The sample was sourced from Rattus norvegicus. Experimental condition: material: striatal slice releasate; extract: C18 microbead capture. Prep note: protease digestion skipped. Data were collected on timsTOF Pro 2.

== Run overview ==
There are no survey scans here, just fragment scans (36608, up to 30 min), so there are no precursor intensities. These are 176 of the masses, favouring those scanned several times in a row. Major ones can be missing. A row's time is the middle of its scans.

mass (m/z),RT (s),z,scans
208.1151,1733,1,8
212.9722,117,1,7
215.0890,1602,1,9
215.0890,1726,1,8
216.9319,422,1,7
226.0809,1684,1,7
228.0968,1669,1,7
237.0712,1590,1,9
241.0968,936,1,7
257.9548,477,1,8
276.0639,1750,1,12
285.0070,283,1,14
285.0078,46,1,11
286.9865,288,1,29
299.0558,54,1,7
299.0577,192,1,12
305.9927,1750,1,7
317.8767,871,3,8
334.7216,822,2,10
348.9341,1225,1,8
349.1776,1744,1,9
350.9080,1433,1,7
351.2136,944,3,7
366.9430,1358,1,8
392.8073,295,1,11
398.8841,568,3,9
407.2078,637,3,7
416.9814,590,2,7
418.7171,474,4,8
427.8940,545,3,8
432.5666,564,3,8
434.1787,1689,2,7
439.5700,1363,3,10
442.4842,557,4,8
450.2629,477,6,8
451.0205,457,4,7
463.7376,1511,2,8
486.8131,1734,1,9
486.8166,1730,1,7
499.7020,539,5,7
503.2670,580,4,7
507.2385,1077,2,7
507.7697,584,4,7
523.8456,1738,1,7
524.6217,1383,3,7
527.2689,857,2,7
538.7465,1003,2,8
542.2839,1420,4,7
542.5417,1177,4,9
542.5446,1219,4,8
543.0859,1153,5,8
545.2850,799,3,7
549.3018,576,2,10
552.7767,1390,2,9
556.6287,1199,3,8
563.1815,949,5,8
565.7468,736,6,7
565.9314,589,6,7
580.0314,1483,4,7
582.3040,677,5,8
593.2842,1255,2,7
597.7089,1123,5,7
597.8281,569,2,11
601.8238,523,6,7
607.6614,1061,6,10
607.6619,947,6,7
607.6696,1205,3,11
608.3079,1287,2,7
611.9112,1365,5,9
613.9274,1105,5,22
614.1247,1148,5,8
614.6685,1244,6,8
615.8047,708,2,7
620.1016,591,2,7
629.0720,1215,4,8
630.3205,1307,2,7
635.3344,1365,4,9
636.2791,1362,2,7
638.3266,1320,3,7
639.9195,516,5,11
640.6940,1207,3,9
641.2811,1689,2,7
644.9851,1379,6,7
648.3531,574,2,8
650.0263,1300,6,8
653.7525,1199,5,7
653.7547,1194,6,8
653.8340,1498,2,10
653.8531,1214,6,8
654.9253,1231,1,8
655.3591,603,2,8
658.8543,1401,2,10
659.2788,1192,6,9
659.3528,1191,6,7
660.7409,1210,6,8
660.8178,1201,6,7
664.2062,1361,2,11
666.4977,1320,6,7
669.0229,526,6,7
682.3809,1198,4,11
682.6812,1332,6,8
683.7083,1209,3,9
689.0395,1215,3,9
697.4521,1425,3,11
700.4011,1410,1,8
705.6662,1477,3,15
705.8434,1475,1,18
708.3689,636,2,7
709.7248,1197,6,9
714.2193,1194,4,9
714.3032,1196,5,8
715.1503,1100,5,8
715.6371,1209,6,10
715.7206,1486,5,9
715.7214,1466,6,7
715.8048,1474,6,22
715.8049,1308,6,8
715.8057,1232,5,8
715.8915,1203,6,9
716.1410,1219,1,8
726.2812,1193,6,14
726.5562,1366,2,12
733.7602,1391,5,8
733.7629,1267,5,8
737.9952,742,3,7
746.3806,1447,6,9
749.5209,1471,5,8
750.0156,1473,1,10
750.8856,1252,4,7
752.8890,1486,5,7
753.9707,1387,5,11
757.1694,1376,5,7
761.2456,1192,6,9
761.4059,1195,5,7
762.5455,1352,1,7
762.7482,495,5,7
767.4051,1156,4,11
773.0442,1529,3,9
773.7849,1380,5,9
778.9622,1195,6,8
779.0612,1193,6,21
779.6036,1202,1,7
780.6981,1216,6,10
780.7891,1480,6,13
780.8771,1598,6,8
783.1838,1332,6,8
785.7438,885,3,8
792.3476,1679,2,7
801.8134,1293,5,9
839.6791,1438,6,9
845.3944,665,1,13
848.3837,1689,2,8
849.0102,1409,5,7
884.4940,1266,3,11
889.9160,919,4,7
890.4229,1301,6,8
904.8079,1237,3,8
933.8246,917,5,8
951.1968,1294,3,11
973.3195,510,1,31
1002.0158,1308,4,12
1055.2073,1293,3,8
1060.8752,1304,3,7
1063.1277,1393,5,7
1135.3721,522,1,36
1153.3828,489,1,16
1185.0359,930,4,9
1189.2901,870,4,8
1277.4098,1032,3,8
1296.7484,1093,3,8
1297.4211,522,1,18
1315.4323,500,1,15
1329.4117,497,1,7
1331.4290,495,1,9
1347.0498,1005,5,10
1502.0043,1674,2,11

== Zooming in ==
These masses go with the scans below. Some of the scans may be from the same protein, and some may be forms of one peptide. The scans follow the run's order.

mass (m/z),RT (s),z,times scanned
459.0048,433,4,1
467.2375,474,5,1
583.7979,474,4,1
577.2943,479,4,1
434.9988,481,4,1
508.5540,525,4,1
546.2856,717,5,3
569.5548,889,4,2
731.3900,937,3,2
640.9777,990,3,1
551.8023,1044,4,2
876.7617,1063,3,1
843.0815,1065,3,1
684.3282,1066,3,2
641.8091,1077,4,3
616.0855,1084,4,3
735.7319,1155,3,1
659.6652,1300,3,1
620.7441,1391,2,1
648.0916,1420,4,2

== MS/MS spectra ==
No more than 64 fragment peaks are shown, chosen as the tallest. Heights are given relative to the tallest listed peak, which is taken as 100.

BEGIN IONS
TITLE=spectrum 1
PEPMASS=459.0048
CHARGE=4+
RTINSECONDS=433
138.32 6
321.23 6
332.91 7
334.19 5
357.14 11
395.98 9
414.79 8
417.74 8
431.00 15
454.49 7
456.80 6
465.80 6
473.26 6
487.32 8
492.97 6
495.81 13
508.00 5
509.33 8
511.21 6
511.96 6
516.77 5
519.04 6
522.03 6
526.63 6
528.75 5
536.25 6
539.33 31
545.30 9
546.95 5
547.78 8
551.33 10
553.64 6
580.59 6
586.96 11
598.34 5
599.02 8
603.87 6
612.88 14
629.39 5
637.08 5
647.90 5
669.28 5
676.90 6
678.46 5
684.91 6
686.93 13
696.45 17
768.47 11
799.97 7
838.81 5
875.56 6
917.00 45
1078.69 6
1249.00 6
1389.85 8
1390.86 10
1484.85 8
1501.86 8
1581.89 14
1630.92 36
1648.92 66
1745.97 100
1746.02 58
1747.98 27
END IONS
Identified fragments: [(678.46, "y5"), (495.81, "y8(2+) +PSK"), (539.33, "y9(2+) +S"), (1389.85, "y12 +PSK"), (492.97, "y13(3+) +S"), (511.96, "y14(3+) +G"), (1648.92, "y15 +D"), (1745.97, "y16 +P"), (357.14, "b4"), (875.56, "y7-H2O"), (487.32, "y8-NH3(2+)"), (686.93, "y12-NH3(2+)"), (1630.92, "y15-H2O"), (454.49, "p-H2O(4+)"), (917.00, "p(2+)"), (1390.86, "y12 isotope")]
ID: SPDGSPSKSPSKKKKKF [firm]
Protein: Gamma-adducin (Add3, Q62847)

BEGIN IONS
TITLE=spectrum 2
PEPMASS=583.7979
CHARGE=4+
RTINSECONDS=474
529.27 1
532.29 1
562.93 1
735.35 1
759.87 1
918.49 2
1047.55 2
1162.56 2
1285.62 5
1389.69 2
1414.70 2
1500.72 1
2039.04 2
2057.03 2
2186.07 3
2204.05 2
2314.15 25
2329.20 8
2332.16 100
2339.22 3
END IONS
Identified fragments: [(918.49, "y7"), (1047.55, "y8 +E"), (1162.56, "y9 +D"), (1389.69, "y11 +NL"), (759.87, "y12(2+) +E"), (529.27, "b9(2+)"), (1285.62, "b11 +LD"), (1414.70, "b12 +E"), (2057.03, "b17"), (2186.07, "b18 +E"), (1500.72, "y12-H2O"), (2039.04, "b17-H2O"), (2332.16, "p")]
ID: RKQKGSEENLDETREQKEK [good]
Protein: Alpha-adducin (Add1, Q63028)

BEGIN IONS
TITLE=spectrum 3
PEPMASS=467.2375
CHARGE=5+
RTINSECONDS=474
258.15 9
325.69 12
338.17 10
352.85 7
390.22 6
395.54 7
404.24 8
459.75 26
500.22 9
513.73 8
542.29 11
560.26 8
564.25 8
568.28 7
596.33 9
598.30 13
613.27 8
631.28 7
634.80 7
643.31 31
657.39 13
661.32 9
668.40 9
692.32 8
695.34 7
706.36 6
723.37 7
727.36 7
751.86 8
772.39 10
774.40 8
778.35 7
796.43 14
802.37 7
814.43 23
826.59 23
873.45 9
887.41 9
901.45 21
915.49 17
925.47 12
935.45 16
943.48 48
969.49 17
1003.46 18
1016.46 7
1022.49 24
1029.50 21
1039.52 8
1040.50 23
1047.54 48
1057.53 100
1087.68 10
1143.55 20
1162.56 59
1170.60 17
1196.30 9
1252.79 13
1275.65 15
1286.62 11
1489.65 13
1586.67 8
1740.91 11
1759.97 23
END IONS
Identified fragments: [(404.24, "y3 +KEK"), (459.75, "y7(2+)"), (1047.54, "y8 +E"), (1162.56, "y9 +D"), (1275.65, "y10 +L"), (695.34, "y11(2+) +N"), (814.43, "b7"), (943.48, "b8 +E"), (1057.53, "b9 +N"), (1170.60, "b10 +L"), (643.31, "b11(2+) +D"), (901.45, "y7-NH3"), (1029.50, "y8-H2O"), (887.41, "y15-H2O(2+)"), (796.43, "b7-H2O"), (925.47, "b8-H2O"), (1039.52, "b9-H2O"), (1040.50, "b9-NH3"), (634.80, "b11-NH3(2+)"), (915.49, "a8"), (258.15, "internal-TR"), (542.29, "internal-REQK")]
ID: RKQKGSEENLDETREQKEK [good]
Protein: Alpha-adducin (Add1, Q63028)

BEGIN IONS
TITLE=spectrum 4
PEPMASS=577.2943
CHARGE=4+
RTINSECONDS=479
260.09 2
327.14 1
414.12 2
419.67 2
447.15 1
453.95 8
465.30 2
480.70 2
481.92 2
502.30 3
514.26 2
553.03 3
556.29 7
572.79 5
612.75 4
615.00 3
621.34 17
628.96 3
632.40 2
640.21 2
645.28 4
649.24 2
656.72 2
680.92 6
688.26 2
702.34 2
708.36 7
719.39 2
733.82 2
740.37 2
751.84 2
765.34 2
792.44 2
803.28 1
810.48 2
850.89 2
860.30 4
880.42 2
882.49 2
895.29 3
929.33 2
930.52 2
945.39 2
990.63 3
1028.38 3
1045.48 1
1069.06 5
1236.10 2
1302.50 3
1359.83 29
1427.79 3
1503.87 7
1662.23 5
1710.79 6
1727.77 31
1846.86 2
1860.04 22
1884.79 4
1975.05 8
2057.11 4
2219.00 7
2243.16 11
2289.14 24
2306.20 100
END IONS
Identified fragments: [(990.63, "y8"), (1359.83, "y12"), (453.95, "y12(3+)"), (1503.87, "y14 +GS"), (1860.04, "y18"), (930.52, "y18(2+)"), (1975.05, "y19 +D"), (740.37, "y21(3+) +PM(ox)"), (447.15, "b4"), (688.26, "b7 +PGS"), (803.28, "b8 +D"), (860.30, "b9 +G"), (628.96, "b19(3+)"), (929.33, "b10-H2O"), (572.79, "p-H2O(4+)")]
ID: SPM(ox)DPGSDGSPGKSPSKKKKKF [good]
Protein: Alpha-adducin (Add1, Q63028)

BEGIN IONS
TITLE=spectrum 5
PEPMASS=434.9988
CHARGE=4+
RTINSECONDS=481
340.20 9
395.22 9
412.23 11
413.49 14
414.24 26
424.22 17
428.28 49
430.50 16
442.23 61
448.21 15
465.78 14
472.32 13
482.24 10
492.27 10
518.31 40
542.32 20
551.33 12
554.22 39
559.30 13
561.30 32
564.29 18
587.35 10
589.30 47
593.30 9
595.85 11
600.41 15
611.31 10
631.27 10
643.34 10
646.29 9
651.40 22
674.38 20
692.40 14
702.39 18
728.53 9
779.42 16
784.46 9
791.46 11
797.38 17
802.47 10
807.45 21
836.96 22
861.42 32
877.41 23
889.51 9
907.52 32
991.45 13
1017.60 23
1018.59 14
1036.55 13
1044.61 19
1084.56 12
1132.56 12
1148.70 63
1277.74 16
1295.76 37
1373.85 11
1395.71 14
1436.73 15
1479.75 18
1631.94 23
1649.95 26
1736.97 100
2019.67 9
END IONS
Identified fragments: [(564.29, "y5"), (692.40, "y6 +K"), (779.42, "y7 +S"), (907.52, "y8 +K"), (518.31, "y9(2+) +K"), (1148.70, "y10 +L"), (1295.76, "y11 +F"), (442.23, "b4"), (589.30, "b5 +F"), (702.39, "b6 +L"), (587.35, "b10(2+)"), (651.40, "b11(2+) +K"), (1631.94, "b14 +KSD"), (674.38, "y6-H2O"), (889.51, "y8-H2O"), (1017.60, "y9-H2O"), (1018.59, "y9-NH3"), (1277.74, "y11-H2O"), (424.22, "b4-H2O"), (414.24, "a4"), (561.30, "a5"), (430.50, "p-H2O(4+)"), (1736.97, "p"), (472.32, "internal-KKSK")]
ID: RTPSFLKKSKKKSDS [firm]
Protein: Alpha-adducin (Add1, Q63028)

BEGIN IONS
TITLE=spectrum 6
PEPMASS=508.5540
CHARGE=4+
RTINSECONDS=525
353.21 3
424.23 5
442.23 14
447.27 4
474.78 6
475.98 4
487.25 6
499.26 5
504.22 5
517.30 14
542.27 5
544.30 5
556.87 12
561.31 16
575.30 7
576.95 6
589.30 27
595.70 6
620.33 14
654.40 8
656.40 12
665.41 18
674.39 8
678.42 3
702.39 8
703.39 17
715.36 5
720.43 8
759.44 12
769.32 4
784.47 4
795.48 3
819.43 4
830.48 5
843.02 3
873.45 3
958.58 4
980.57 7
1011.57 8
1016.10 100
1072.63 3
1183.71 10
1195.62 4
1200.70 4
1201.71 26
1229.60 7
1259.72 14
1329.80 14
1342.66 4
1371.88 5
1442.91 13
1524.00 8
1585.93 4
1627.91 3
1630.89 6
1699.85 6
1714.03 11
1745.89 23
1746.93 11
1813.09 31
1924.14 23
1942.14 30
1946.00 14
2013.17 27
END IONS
Identified fragments: [(575.30, "y5"), (703.39, "y6 +K"), (1201.71, "y10"), (1329.80, "y11 +K"), (665.41, "y11(2+)"), (1442.91, "y12 +L"), (795.48, "y13(2+) +F"), (442.23, "b4"), (589.30, "b5 +F"), (702.39, "b6 +L"), (830.48, "b7 +K"), (958.58, "b8 +K"), (1072.63, "b9 +N"), (1200.70, "b10 +K"), (1585.93, "b13 +KKE"), (1714.03, "b14 +K"), (1813.09, "b15 +V"), (1942.14, "b16 +E"), (424.23, "b4-H2O"), (656.40, "b11-NH3(2+)"), (720.43, "b12-NH3(2+)"), (784.47, "b13-H2O(2+)"), (1924.14, "b16-H2O"), (561.31, "a5"), (674.39, "a6"), (1016.10, "p(2+)")]
ID: RTPSFLKKNKKKEKVEA [firm]
Protein: Gamma-adducin (Add3, Q62847)

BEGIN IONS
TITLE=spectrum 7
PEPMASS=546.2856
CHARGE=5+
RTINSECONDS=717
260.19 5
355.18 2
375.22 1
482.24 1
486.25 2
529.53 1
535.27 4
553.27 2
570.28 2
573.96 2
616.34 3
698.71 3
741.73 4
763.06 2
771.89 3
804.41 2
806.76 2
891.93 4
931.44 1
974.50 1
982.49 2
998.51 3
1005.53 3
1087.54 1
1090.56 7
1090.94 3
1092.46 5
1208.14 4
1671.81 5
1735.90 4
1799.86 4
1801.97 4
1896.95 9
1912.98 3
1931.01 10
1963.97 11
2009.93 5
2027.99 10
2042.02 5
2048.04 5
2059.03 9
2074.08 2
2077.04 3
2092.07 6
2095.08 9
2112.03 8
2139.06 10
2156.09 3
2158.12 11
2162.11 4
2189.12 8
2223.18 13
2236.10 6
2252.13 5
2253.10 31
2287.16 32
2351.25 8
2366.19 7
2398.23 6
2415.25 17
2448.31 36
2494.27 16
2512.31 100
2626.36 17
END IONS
Identified fragments: [(375.22, "y3 +DIK"), (1801.97, "y14"), (1931.01, "y15 +E"), (2059.03, "y16 +Q"), (2158.12, "y17 +V"), (2287.16, "y18 +E"), (763.06, "y18(3+)"), (2415.25, "y19 +K"), (1208.14, "y19(2+)"), (2512.31, "y20 +P"), (2626.36, "y21 +N"), (570.28, "b5"), (2112.03, "b17"), (486.25, "y4-NH3"), (1912.98, "y15-H2O"), (2042.02, "y16-NH3"), (2223.18, "y18-CH4SO"), (2351.25, "y19-CH4SO"), (2398.23, "y19-NH3"), (2448.31, "y20-CH4SO"), (2494.27, "y20-H2O"), (553.27, "b5-NH3"), (2048.04, "b17-CH4SO")]
ID: TNPKEVQEM(ox)RNKIREQNLQDIK [good]
Protein: Alpha-adducin (Add1, Q63028)

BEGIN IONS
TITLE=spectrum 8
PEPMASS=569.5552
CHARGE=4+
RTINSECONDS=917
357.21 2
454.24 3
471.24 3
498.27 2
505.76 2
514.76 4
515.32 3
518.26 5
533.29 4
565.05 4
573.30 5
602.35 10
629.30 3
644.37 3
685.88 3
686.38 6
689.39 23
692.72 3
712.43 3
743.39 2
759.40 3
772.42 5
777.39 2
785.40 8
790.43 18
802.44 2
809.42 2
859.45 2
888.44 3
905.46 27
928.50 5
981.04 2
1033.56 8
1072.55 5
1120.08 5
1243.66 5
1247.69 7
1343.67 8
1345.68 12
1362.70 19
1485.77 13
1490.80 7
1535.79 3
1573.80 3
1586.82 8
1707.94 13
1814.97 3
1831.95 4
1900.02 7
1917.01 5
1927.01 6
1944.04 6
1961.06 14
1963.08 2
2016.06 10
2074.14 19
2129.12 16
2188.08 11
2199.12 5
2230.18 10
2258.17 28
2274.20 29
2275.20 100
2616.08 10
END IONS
Identified fragments: [(515.32, "y4"), (602.35, "y5 +S"), (689.39, "y6 +S"), (790.43, "y7 +T"), (905.46, "y8 +D"), (1033.56, "y9 +K"), (1247.69, "y11 +TL"), (1362.70, "y12 +D"), (1490.80, "y13 +K"), (802.44, "y14(2+) +L"), (859.45, "y15(2+) +N"), (573.30, "y15(3+)"), (1961.06, "y17 +KD"), (981.04, "y17(2+)"), (2074.14, "y18 +L"), (785.40, "b7"), (514.76, "b9(2+) +KD"), (685.88, "b12(2+) +TLK"), (1485.77, "b13 +D"), (743.39, "b13(2+)"), (1586.82, "b14 +T"), (1917.01, "b17 +SSR"), (2016.06, "b18 +V"), (2129.12, "b19 +I"), (772.42, "y7-H2O"), (888.44, "y8-NH3"), (1345.68, "y12-NH3"), (1814.97, "y16-H2O"), (1944.04, "y17-NH3"), (505.76, "b9-H2O(2+)"), (565.05, "p-H2O(4+)"), (2275.20, "p"), (357.21, "internal-LKD"), (471.24, "internal-NLKD")]
ID: SNLKDNLKDTLKDTSSRVIQ [firm]
Protein: Auxilin (Dnajc6, A0A8I6AMT9)

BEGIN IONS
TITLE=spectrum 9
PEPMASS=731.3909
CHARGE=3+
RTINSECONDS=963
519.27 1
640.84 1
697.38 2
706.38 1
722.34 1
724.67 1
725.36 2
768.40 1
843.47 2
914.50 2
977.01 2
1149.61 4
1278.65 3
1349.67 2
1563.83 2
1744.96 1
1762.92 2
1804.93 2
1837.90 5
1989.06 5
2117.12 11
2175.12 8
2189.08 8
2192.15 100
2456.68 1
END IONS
Identified fragments: [(843.47, "y7"), (914.50, "y8 +A"), (1837.90, "y16"), (1149.61, "b10"), (1278.65, "b11 +E"), (1349.67, "b12 +A"), (1989.06, "b17"), (2117.12, "b18 +Q"), (697.38, "y6-H2O"), (725.36, "p-H2O(3+)"), (2192.15, "p")]
ID: (ac)-AKIAKTHEDIEAQIREIQG [good]
Protein: Splicing factor 3B subunit 1 (Sf3b1, G3V7T6)

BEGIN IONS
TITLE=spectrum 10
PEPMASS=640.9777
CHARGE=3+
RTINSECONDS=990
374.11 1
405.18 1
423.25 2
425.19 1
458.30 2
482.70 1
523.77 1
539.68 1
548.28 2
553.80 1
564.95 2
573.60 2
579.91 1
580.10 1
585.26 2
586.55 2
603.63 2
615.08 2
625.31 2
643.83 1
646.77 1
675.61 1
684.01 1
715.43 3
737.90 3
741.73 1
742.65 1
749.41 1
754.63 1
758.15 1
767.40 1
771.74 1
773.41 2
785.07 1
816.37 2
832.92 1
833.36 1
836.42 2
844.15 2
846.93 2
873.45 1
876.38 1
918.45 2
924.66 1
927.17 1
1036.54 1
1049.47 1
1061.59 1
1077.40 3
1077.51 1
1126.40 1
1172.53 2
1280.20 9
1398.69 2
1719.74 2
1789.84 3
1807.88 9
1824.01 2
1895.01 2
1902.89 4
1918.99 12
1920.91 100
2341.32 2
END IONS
Identified fragments: [(458.30, "y4"), (715.43, "y6 +EK"), (523.77, "y9(2+) +SDE"), (773.41, "y13(2+)"), (846.93, "y14(2+) +F"), (564.95, "y14(3+)"), (1807.88, "y15 +D"), (1077.40, "b9"), (1398.69, "y12-H2O"), (1789.84, "y15-H2O"), (1920.91, "p")]
ID: (ac)-ADFEDRVSDEEKVRIA [good]
Protein: F-actin-capping protein subunit alpha-1 (Capza1, B2GUZ5)

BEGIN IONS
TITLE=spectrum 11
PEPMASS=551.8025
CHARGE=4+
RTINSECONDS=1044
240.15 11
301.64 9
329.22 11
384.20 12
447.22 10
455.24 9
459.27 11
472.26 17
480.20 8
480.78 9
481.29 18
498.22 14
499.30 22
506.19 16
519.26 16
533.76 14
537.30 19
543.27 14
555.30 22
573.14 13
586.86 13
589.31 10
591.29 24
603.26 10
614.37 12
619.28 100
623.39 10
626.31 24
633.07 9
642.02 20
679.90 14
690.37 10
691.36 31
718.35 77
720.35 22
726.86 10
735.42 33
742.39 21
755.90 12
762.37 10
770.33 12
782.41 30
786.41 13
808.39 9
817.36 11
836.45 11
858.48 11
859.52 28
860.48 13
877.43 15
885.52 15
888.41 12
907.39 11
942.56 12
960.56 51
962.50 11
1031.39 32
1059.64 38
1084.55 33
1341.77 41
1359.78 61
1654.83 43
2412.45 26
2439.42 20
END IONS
Identified fragments: [(859.52, "y8"), (960.56, "y9 +T"), (480.78, "y9(2+)"), (1059.64, "y10 +V"), (586.86, "y11(2+) +L"), (679.90, "y13(2+) +GE"), (506.19, "b4"), (619.28, "b5 +L"), (718.35, "b6 +V"), (942.56, "y9-H2O"), (472.26, "y9-NH3(2+)"), (1341.77, "y13-NH3"), (735.42, "y14-NH3(2+)"), (301.64, "b5-NH3(2+)"), (782.41, "b7-CH4SO"), (591.29, "a5")]
ID: M(ox)DRSLVQGELVTASKAIIEK [good]
Protein: Alpha-adducin (Add1, Q63028)

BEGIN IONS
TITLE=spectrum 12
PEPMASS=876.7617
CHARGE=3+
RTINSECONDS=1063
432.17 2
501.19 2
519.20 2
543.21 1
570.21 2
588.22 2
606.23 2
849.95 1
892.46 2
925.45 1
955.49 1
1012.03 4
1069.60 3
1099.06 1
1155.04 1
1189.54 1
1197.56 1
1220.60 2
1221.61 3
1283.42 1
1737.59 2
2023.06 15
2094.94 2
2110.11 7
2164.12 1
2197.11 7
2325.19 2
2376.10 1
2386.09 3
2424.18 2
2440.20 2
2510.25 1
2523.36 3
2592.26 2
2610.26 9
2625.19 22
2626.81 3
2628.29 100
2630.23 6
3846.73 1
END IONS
Identified fragments: [(1069.60, "y10"), (2023.06, "y18"), (1012.03, "y18(2+)"), (2110.11, "y19 +S"), (2197.11, "y20 +S"), (1099.06, "y20(2+)"), (2325.19, "y21 +Q"), (2440.20, "y22 +D"), (1220.60, "y22(2+)"), (432.17, "b4"), (519.20, "b5 +S"), (606.23, "b6 +S"), (1155.04, "b21(2+)"), (2510.25, "y23-NH3"), (501.19, "b5-H2O"), (588.22, "b6-H2O"), (2628.29, "p")]
ID: TSDQSSPEVDEDRIPNPLLKSTLS [good]
Protein: Protein phosphatase 1 regulatory subunit 1A (Ppp1r1a, P19103)

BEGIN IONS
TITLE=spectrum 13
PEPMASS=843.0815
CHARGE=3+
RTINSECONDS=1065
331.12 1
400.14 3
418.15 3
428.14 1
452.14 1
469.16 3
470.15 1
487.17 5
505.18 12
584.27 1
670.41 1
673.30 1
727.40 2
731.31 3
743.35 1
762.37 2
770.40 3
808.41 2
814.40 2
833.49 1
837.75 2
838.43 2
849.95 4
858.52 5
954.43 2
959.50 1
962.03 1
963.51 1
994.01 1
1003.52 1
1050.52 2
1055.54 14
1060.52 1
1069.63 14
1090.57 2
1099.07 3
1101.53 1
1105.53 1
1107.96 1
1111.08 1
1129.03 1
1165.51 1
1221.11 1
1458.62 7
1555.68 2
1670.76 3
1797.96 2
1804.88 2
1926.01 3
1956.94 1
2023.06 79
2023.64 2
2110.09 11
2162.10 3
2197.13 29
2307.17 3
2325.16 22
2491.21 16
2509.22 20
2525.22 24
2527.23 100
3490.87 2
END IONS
Compared with scan 12, the neutral mass is about 101.04 Da lighter. The peaks in common include that scan's y18, y19, y20, y20(2+) and y21. Shifted by that mass: that scan's b4 to 331.12 (b3 here), b5 to 418.15 (b4 here), b6 to 505.18 (b5 here).
Identified fragments: [(858.52, "y8"), (1069.63, "y10 +PN"), (727.40, "y13(2+) +DRI"), (1926.01, "y17"), (963.51, "y17(2+)"), (2023.06, "y18 +P"), (2110.09, "y19 +S"), (1055.54, "y19(2+)"), (2197.13, "y20 +S"), (1099.07, "y20(2+)"), (2325.16, "y21 +Q"), (331.12, "b3 +SDQ"), (418.15, "b4 +S"), (505.18, "b5 +S"), (1458.62, "b13"), (1555.68, "b14 +P"), (1003.52, "y18-NH3(2+)"), (1090.57, "y20-NH3(2+)"), (2307.17, "y21-H2O"), (400.14, "b4-H2O"), (487.17, "b5-H2O"), (2527.23, "p")]
ID: SDQSSPEVDEDRIPNPLLKSTLS [firm]
Protein: Protein phosphatase 1 regulatory subunit 1A (Ppp1r1a, P19103)

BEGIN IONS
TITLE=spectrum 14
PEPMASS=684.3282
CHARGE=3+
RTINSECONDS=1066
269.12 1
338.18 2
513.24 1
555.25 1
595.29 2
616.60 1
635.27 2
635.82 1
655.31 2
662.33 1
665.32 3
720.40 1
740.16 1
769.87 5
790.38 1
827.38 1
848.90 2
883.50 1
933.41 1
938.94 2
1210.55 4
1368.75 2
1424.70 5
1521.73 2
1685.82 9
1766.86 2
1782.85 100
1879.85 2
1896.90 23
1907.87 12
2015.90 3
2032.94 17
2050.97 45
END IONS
Identified fragments: [(338.18, "y2 +YR"), (555.25, "y8(2+)"), (1210.55, "y9 +T"), (662.33, "y10(2+) +L"), (1424.70, "y11 +T"), (769.87, "y12(2+) +N"), (1685.82, "y13 +F"), (1782.85, "y14 +P"), (1896.90, "y15 +N"), (665.32, "y16(3+) +P"), (269.12, "b3 +GPN"), (513.24, "b5 +PF"), (938.94, "b16(2+)"), (1521.73, "y12-NH3"), (1879.85, "y15-NH3"), (848.90, "b15-NH3(2+)"), (2050.97, "p")]
ID: GPNPFNTLTDRELEEYR [firm]
Protein: Alpha-adducin (Add1, Q63028)

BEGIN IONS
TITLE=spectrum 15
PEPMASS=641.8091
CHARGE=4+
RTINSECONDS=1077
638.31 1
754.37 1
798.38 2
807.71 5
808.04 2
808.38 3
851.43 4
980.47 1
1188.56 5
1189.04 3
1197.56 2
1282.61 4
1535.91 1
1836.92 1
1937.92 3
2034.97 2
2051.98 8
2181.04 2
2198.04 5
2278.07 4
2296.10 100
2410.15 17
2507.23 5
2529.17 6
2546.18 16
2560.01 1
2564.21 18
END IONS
Against scan 14, this peptide measures about 513.24 Da heavier. Shifted by that mass: scan 14's y2 to 851.43 (y6 here), y11 to 1937.92 (y15 here), y14 to 2296.10 (y18 here), y15 to 2410.15 (y19 here).
Identified fragments: [(851.43, "y6"), (980.47, "y7 +E"), (754.37, "y11(2+)"), (1836.92, "y14 +LTD"), (1937.92, "y15 +T"), (2051.98, "y16 +N"), (2296.10, "y18 +PF"), (2410.15, "y19 +N"), (2507.23, "y20 +P"), (2034.97, "y16-NH3"), (2181.04, "y17-H2O"), (2278.07, "y18-H2O"), (1282.61, "p(2+)"), (2564.21, "p")]
ID: GPNPFNTLTDRELEEYRREVE [good]
Protein: Alpha-adducin (Add1, Q63028)

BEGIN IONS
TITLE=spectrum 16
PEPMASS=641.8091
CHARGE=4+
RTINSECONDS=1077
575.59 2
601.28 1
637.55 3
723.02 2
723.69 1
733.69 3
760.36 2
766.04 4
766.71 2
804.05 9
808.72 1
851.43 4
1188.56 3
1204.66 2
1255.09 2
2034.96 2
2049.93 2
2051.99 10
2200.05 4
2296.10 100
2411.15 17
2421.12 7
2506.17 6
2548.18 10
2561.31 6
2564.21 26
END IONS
Same precursor as scan 15 and at about the same time. Shared peaks include that scan's y6, y16 and y18.
Identified fragments: [(851.43, "y6"), (2051.99, "y16"), (733.69, "y17(3+) +F"), (2296.10, "y18 +P"), (766.04, "y18(3+)"), (804.05, "y19(3+) +N"), (2034.96, "y16-NH3"), (637.55, "p-NH3(4+)"), (2564.21, "p")]
ID: GPNPFNTLTDRELEEYRREVE [good]
Protein: Alpha-adducin (Add1, Q63028)

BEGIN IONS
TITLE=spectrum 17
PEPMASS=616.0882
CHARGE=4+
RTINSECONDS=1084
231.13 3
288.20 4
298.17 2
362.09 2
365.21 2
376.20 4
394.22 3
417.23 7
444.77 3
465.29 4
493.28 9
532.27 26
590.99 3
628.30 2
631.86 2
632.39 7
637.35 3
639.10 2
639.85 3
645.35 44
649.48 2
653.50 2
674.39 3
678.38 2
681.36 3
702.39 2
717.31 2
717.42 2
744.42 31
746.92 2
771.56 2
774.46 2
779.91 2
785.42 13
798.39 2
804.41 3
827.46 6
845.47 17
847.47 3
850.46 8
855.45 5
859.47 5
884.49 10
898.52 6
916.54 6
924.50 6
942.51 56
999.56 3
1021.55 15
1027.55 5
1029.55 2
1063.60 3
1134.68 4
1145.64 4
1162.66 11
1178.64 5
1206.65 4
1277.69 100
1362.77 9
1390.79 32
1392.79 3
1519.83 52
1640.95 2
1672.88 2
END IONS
Identified fragments: [(288.20, "y2 +IR"), (417.23, "y3 +E"), (532.27, "y4 +D"), (645.35, "y5 +I"), (744.42, "y6 +V"), (845.47, "y7 +T"), (942.51, "y8 +P"), (394.22, "b4"), (493.28, "b5 +V"), (916.54, "b9"), (1063.60, "b10 +F"), (1162.66, "b11 +V"), (1277.69, "b12 +D"), (1390.79, "b13 +L"), (1519.83, "b14 +E"), (859.47, "b16(2+) +PT"), (827.46, "y7-H2O"), (924.50, "y8-H2O"), (376.20, "b4-H2O"), (365.21, "b7-NH3(2+)"), (898.52, "b9-H2O"), (1145.64, "b11-NH3"), (850.46, "b16-H2O(2+)"), (465.29, "a5"), (1134.68, "a11"), (1362.77, "a13"), (298.17, "internal-PTV")]
ID: AGKHVPRAVFVDLEPTVIDEIR [firm]
Protein: Tubulin alpha-4A chain (Tuba4a, Q5XIF6)

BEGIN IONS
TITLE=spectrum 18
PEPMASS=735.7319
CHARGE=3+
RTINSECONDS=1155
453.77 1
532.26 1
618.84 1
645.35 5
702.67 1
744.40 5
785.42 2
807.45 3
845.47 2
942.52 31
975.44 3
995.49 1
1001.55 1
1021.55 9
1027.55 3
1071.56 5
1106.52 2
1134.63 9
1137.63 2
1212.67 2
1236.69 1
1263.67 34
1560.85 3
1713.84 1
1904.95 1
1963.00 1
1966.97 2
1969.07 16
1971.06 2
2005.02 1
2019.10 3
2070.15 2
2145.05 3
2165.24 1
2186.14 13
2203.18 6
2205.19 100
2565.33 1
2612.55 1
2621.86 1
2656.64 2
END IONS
Compared with scan 17, the neutral mass is about 256.15 Da lighter. Shared peaks include scan 17's y4, y5, y7 and y8. Shifted by that mass: scan 17's b10 to 807.45 (b7 here), b12 to 1021.55 (b9 here), b13 to 1134.63 (b10 here), b14 to 1263.67 (b11 here).
Identified fragments: [(532.26, "y4"), (645.35, "y5 +I"), (845.47, "y7 +TV"), (942.52, "y8 +P"), (1071.56, "y9 +E"), (1969.07, "y17"), (807.45, "b7"), (453.77, "b8(2+) +V"), (1021.55, "b9 +D"), (1134.63, "b10 +L"), (1263.67, "b11 +E"), (1560.85, "b14 +PTV"), (2205.19, "p")]
ID: HVPRAVFVDLEPTVIDEIR [firm]
Protein: Tubulin alpha-4A chain (Tuba4a, Q5XIF6)

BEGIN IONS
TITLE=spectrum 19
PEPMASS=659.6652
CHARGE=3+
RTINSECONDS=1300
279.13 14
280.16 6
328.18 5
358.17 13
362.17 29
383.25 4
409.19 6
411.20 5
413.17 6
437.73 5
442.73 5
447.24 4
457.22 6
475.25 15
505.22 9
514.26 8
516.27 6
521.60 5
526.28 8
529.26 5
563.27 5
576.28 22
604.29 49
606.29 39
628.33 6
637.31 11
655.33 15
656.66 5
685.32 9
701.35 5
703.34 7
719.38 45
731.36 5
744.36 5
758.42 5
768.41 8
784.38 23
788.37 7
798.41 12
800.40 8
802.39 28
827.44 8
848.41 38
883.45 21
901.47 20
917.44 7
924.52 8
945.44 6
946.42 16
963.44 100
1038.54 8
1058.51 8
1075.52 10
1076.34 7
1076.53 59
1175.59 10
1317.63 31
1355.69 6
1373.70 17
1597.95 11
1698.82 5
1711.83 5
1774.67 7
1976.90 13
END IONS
Identified fragments: [(279.13, "y2 +PY"), (606.29, "y5 +RNG"), (719.38, "y6 +I"), (848.41, "y7 +E"), (963.44, "y8 +D"), (1076.53, "y9 +I"), (1175.59, "y10 +V"), (1373.70, "y12 +PT"), (362.17, "b3 +FVD"), (475.25, "b4 +L"), (604.29, "b5 +E"), (701.35, "b6 +P"), (802.39, "b7 +T"), (901.47, "b8 +V"), (1698.82, "b15"), (945.44, "y8-H2O"), (946.42, "y8-NH3"), (1058.51, "y9-H2O"), (1355.69, "y12-H2O"), (784.38, "b7-H2O"), (883.45, "b8-H2O"), (328.18, "internal-VDL"), (457.22, "internal-VDLE"), (514.26, "internal-DEIR"), (526.28, "internal-PTVID"), (655.33, "internal-PTVIDE")]
ID: FVDLEPTVIDEIRNGPY [firm]
Protein: Tubulin alpha-4A chain (Tuba4a, Q5XIF6)

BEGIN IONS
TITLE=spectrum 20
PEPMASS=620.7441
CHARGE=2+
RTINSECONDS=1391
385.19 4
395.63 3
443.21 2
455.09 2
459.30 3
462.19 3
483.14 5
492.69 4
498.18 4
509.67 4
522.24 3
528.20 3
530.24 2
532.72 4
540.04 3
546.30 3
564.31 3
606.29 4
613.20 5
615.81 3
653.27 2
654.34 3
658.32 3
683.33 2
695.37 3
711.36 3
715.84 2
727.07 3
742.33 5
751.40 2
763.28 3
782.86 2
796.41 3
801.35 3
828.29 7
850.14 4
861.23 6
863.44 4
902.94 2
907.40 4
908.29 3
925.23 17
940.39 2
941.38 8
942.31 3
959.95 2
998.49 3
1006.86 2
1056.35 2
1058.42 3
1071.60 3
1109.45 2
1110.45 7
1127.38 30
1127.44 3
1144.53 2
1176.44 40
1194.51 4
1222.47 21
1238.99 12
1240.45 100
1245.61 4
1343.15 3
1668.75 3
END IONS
Identified fragments: no ion series assigned
ID: unknown

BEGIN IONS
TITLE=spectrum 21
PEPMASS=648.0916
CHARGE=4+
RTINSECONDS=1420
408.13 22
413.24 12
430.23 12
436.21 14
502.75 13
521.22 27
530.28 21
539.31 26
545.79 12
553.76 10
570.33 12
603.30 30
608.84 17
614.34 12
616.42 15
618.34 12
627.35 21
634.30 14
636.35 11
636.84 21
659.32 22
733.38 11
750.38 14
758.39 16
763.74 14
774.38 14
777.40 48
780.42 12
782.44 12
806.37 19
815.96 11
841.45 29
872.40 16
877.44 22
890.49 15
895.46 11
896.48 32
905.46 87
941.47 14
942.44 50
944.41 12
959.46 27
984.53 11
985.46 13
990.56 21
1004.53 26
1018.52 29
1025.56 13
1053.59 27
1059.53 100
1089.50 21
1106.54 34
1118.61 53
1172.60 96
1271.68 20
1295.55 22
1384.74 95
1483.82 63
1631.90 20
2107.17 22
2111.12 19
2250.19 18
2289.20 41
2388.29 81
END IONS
Identified fragments: [(539.31, "y4"), (896.48, "y7 +DEI"), (1059.53, "y8 +Y"), (530.28, "y8(2+)"), (1172.60, "y9 +L"), (1271.68, "y10 +V"), (636.35, "y10(2+)"), (1384.74, "y11 +L"), (1483.82, "y12 +V"), (815.96, "y13(2+) +F"), (2289.20, "y20"), (763.74, "y20(3+)"), (2388.29, "y21 +V"), (570.33, "b5"), (627.35, "b6 +G"), (774.38, "b7 +M(ox)"), (959.46, "b10 +GGA"), (1106.54, "b11 +F"), (553.76, "b11(2+)"), (603.30, "b12(2+) +V"), (436.21, "b9-NH3(2+)"), (895.46, "b10-CH4SO"), (941.47, "b10-H2O"), (942.44, "b10-NH3"), (1089.50, "b11-NH3"), (408.13, "internal-YDE"), (521.22, "internal-LYDE")]
ID: SNVLRGM(ox)GGAFVLVLYDEIKKYT [firm]
Protein: ADP/ATP translocase 2 (Slc25a5, Q09073)

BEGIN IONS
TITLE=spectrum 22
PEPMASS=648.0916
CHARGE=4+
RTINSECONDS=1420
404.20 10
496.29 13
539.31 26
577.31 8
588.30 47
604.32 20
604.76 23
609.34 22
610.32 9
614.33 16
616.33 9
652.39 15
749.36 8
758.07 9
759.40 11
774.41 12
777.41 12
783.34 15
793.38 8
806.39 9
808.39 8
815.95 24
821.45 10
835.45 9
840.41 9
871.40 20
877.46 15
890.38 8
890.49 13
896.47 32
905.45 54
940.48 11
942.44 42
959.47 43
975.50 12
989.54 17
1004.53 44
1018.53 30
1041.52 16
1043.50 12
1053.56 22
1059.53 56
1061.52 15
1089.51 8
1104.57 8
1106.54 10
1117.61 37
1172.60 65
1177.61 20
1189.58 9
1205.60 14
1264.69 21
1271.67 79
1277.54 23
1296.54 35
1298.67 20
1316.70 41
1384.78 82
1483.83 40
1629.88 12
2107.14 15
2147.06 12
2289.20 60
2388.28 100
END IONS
The same precursor as scan 21 and at about the same time. Shared peaks include that scan's y7, y8, y9, y10, y12, y13(2+), y20 and y21.
Identified fragments: [(539.31, "y4"), (652.39, "y5 +I"), (896.47, "y7 +DE"), (1059.53, "y8 +Y"), (1172.60, "y9 +L"), (1271.67, "y10 +V"), (1384.78, "y11 +L"), (1483.83, "y12 +V"), (815.95, "y13(2+) +F"), (2289.20, "y20"), (2388.28, "y21 +V"), (774.41, "b7"), (959.47, "b10 +GGA"), (1106.54, "b11 +F"), (1205.60, "b12 +V"), (1041.52, "y8-H2O"), (609.34, "b6-H2O"), (610.32, "b6-NH3"), (871.40, "b9-NH3"), (942.44, "b10-NH3"), (1089.51, "b11-NH3"), (1629.88, "b16-CH4SO"), (1177.61, "a12")]
ID: SNVLRGM(ox)GGAFVLVLYDEIKKYT [firm]
Protein: ADP/ATP translocase 2 (Slc25a5, Q09073)

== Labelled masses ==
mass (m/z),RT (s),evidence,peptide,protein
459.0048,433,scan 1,SPDGSPSKSPSKKKKKF,Add3
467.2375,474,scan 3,RKQKGSEENLDETREQKEK,Add1
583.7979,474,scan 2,RKQKGSEENLDETREQKEK,Add1
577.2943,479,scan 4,SPM(ox)DPGSDGSPGKSPSKKKKKF,Add1
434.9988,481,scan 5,RTPSFLKKSKKKSDS,Add1
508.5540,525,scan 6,RTPSFLKKNKKKEKVEA,Add3
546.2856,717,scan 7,TNPKEVQEM(ox)RNKIREQNLQDIK,Add1
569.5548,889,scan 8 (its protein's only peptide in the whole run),SNLKDNLKDTLKDTSSRVIQ,Dnajc6 (rests on one peptide)
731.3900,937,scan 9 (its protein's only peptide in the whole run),(ac)-AKIAKTHEDIEAQIREIQG,Sf3b1 (rests on one peptide)
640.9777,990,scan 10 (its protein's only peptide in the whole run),(ac)-ADFEDRVSDEEKVRIA,Capza1 (rests on one peptide)
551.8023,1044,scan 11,M(ox)DRSLVQGELVTASKAIIEK,Add1
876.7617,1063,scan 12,TSDQSSPEVDEDRIPNPLLKSTLS,Ppp1r1a
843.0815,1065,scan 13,SDQSSPEVDEDRIPNPLLKSTLS,Ppp1r1a
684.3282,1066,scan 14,GPNPFNTLTDRELEEYR,Add1
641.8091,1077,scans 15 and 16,GPNPFNTLTDRELEEYRREVE,Add1
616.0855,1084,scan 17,AGKHVPRAVFVDLEPTVIDEIR,Tuba4a
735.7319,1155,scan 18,HVPRAVFVDLEPTVIDEIR,Tuba4a
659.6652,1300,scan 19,FVDLEPTVIDEIRNGPY,Tuba4a
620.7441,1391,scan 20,unlabelled,-
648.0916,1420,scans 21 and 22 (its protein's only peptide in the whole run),SNVLRGM(ox)GGAFVLVLYDEIKKYT,Slc25a5 (rests on one peptide)

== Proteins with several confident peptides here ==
- Scans 1 and 6: 2 peptides of Gamma-adducin (Add3, Q62847). These scans cover residues 672-705 of its 705 residues.
- Scans 2, 3, 4, 5, 7, 11, 14, 15 and 16: 7 peptides of Alpha-adducin (Add1, Q63028). These scans cover residues 494-515, 529-548, 560-599 and 699-735 of its 735 residues.
- Scans 12 and 13: 2 peptides of Protein phosphatase 1 regulatory subunit 1A (Ppp1r1a, P19103). These scans cover residues 42-65 of its 171 residues.
- Scans 17, 18 and 19: 3 peptides of Tubulin alpha-4A chain (Tuba4a, Q5XIF6). These scans cover residues 58-83 of its 448 residues.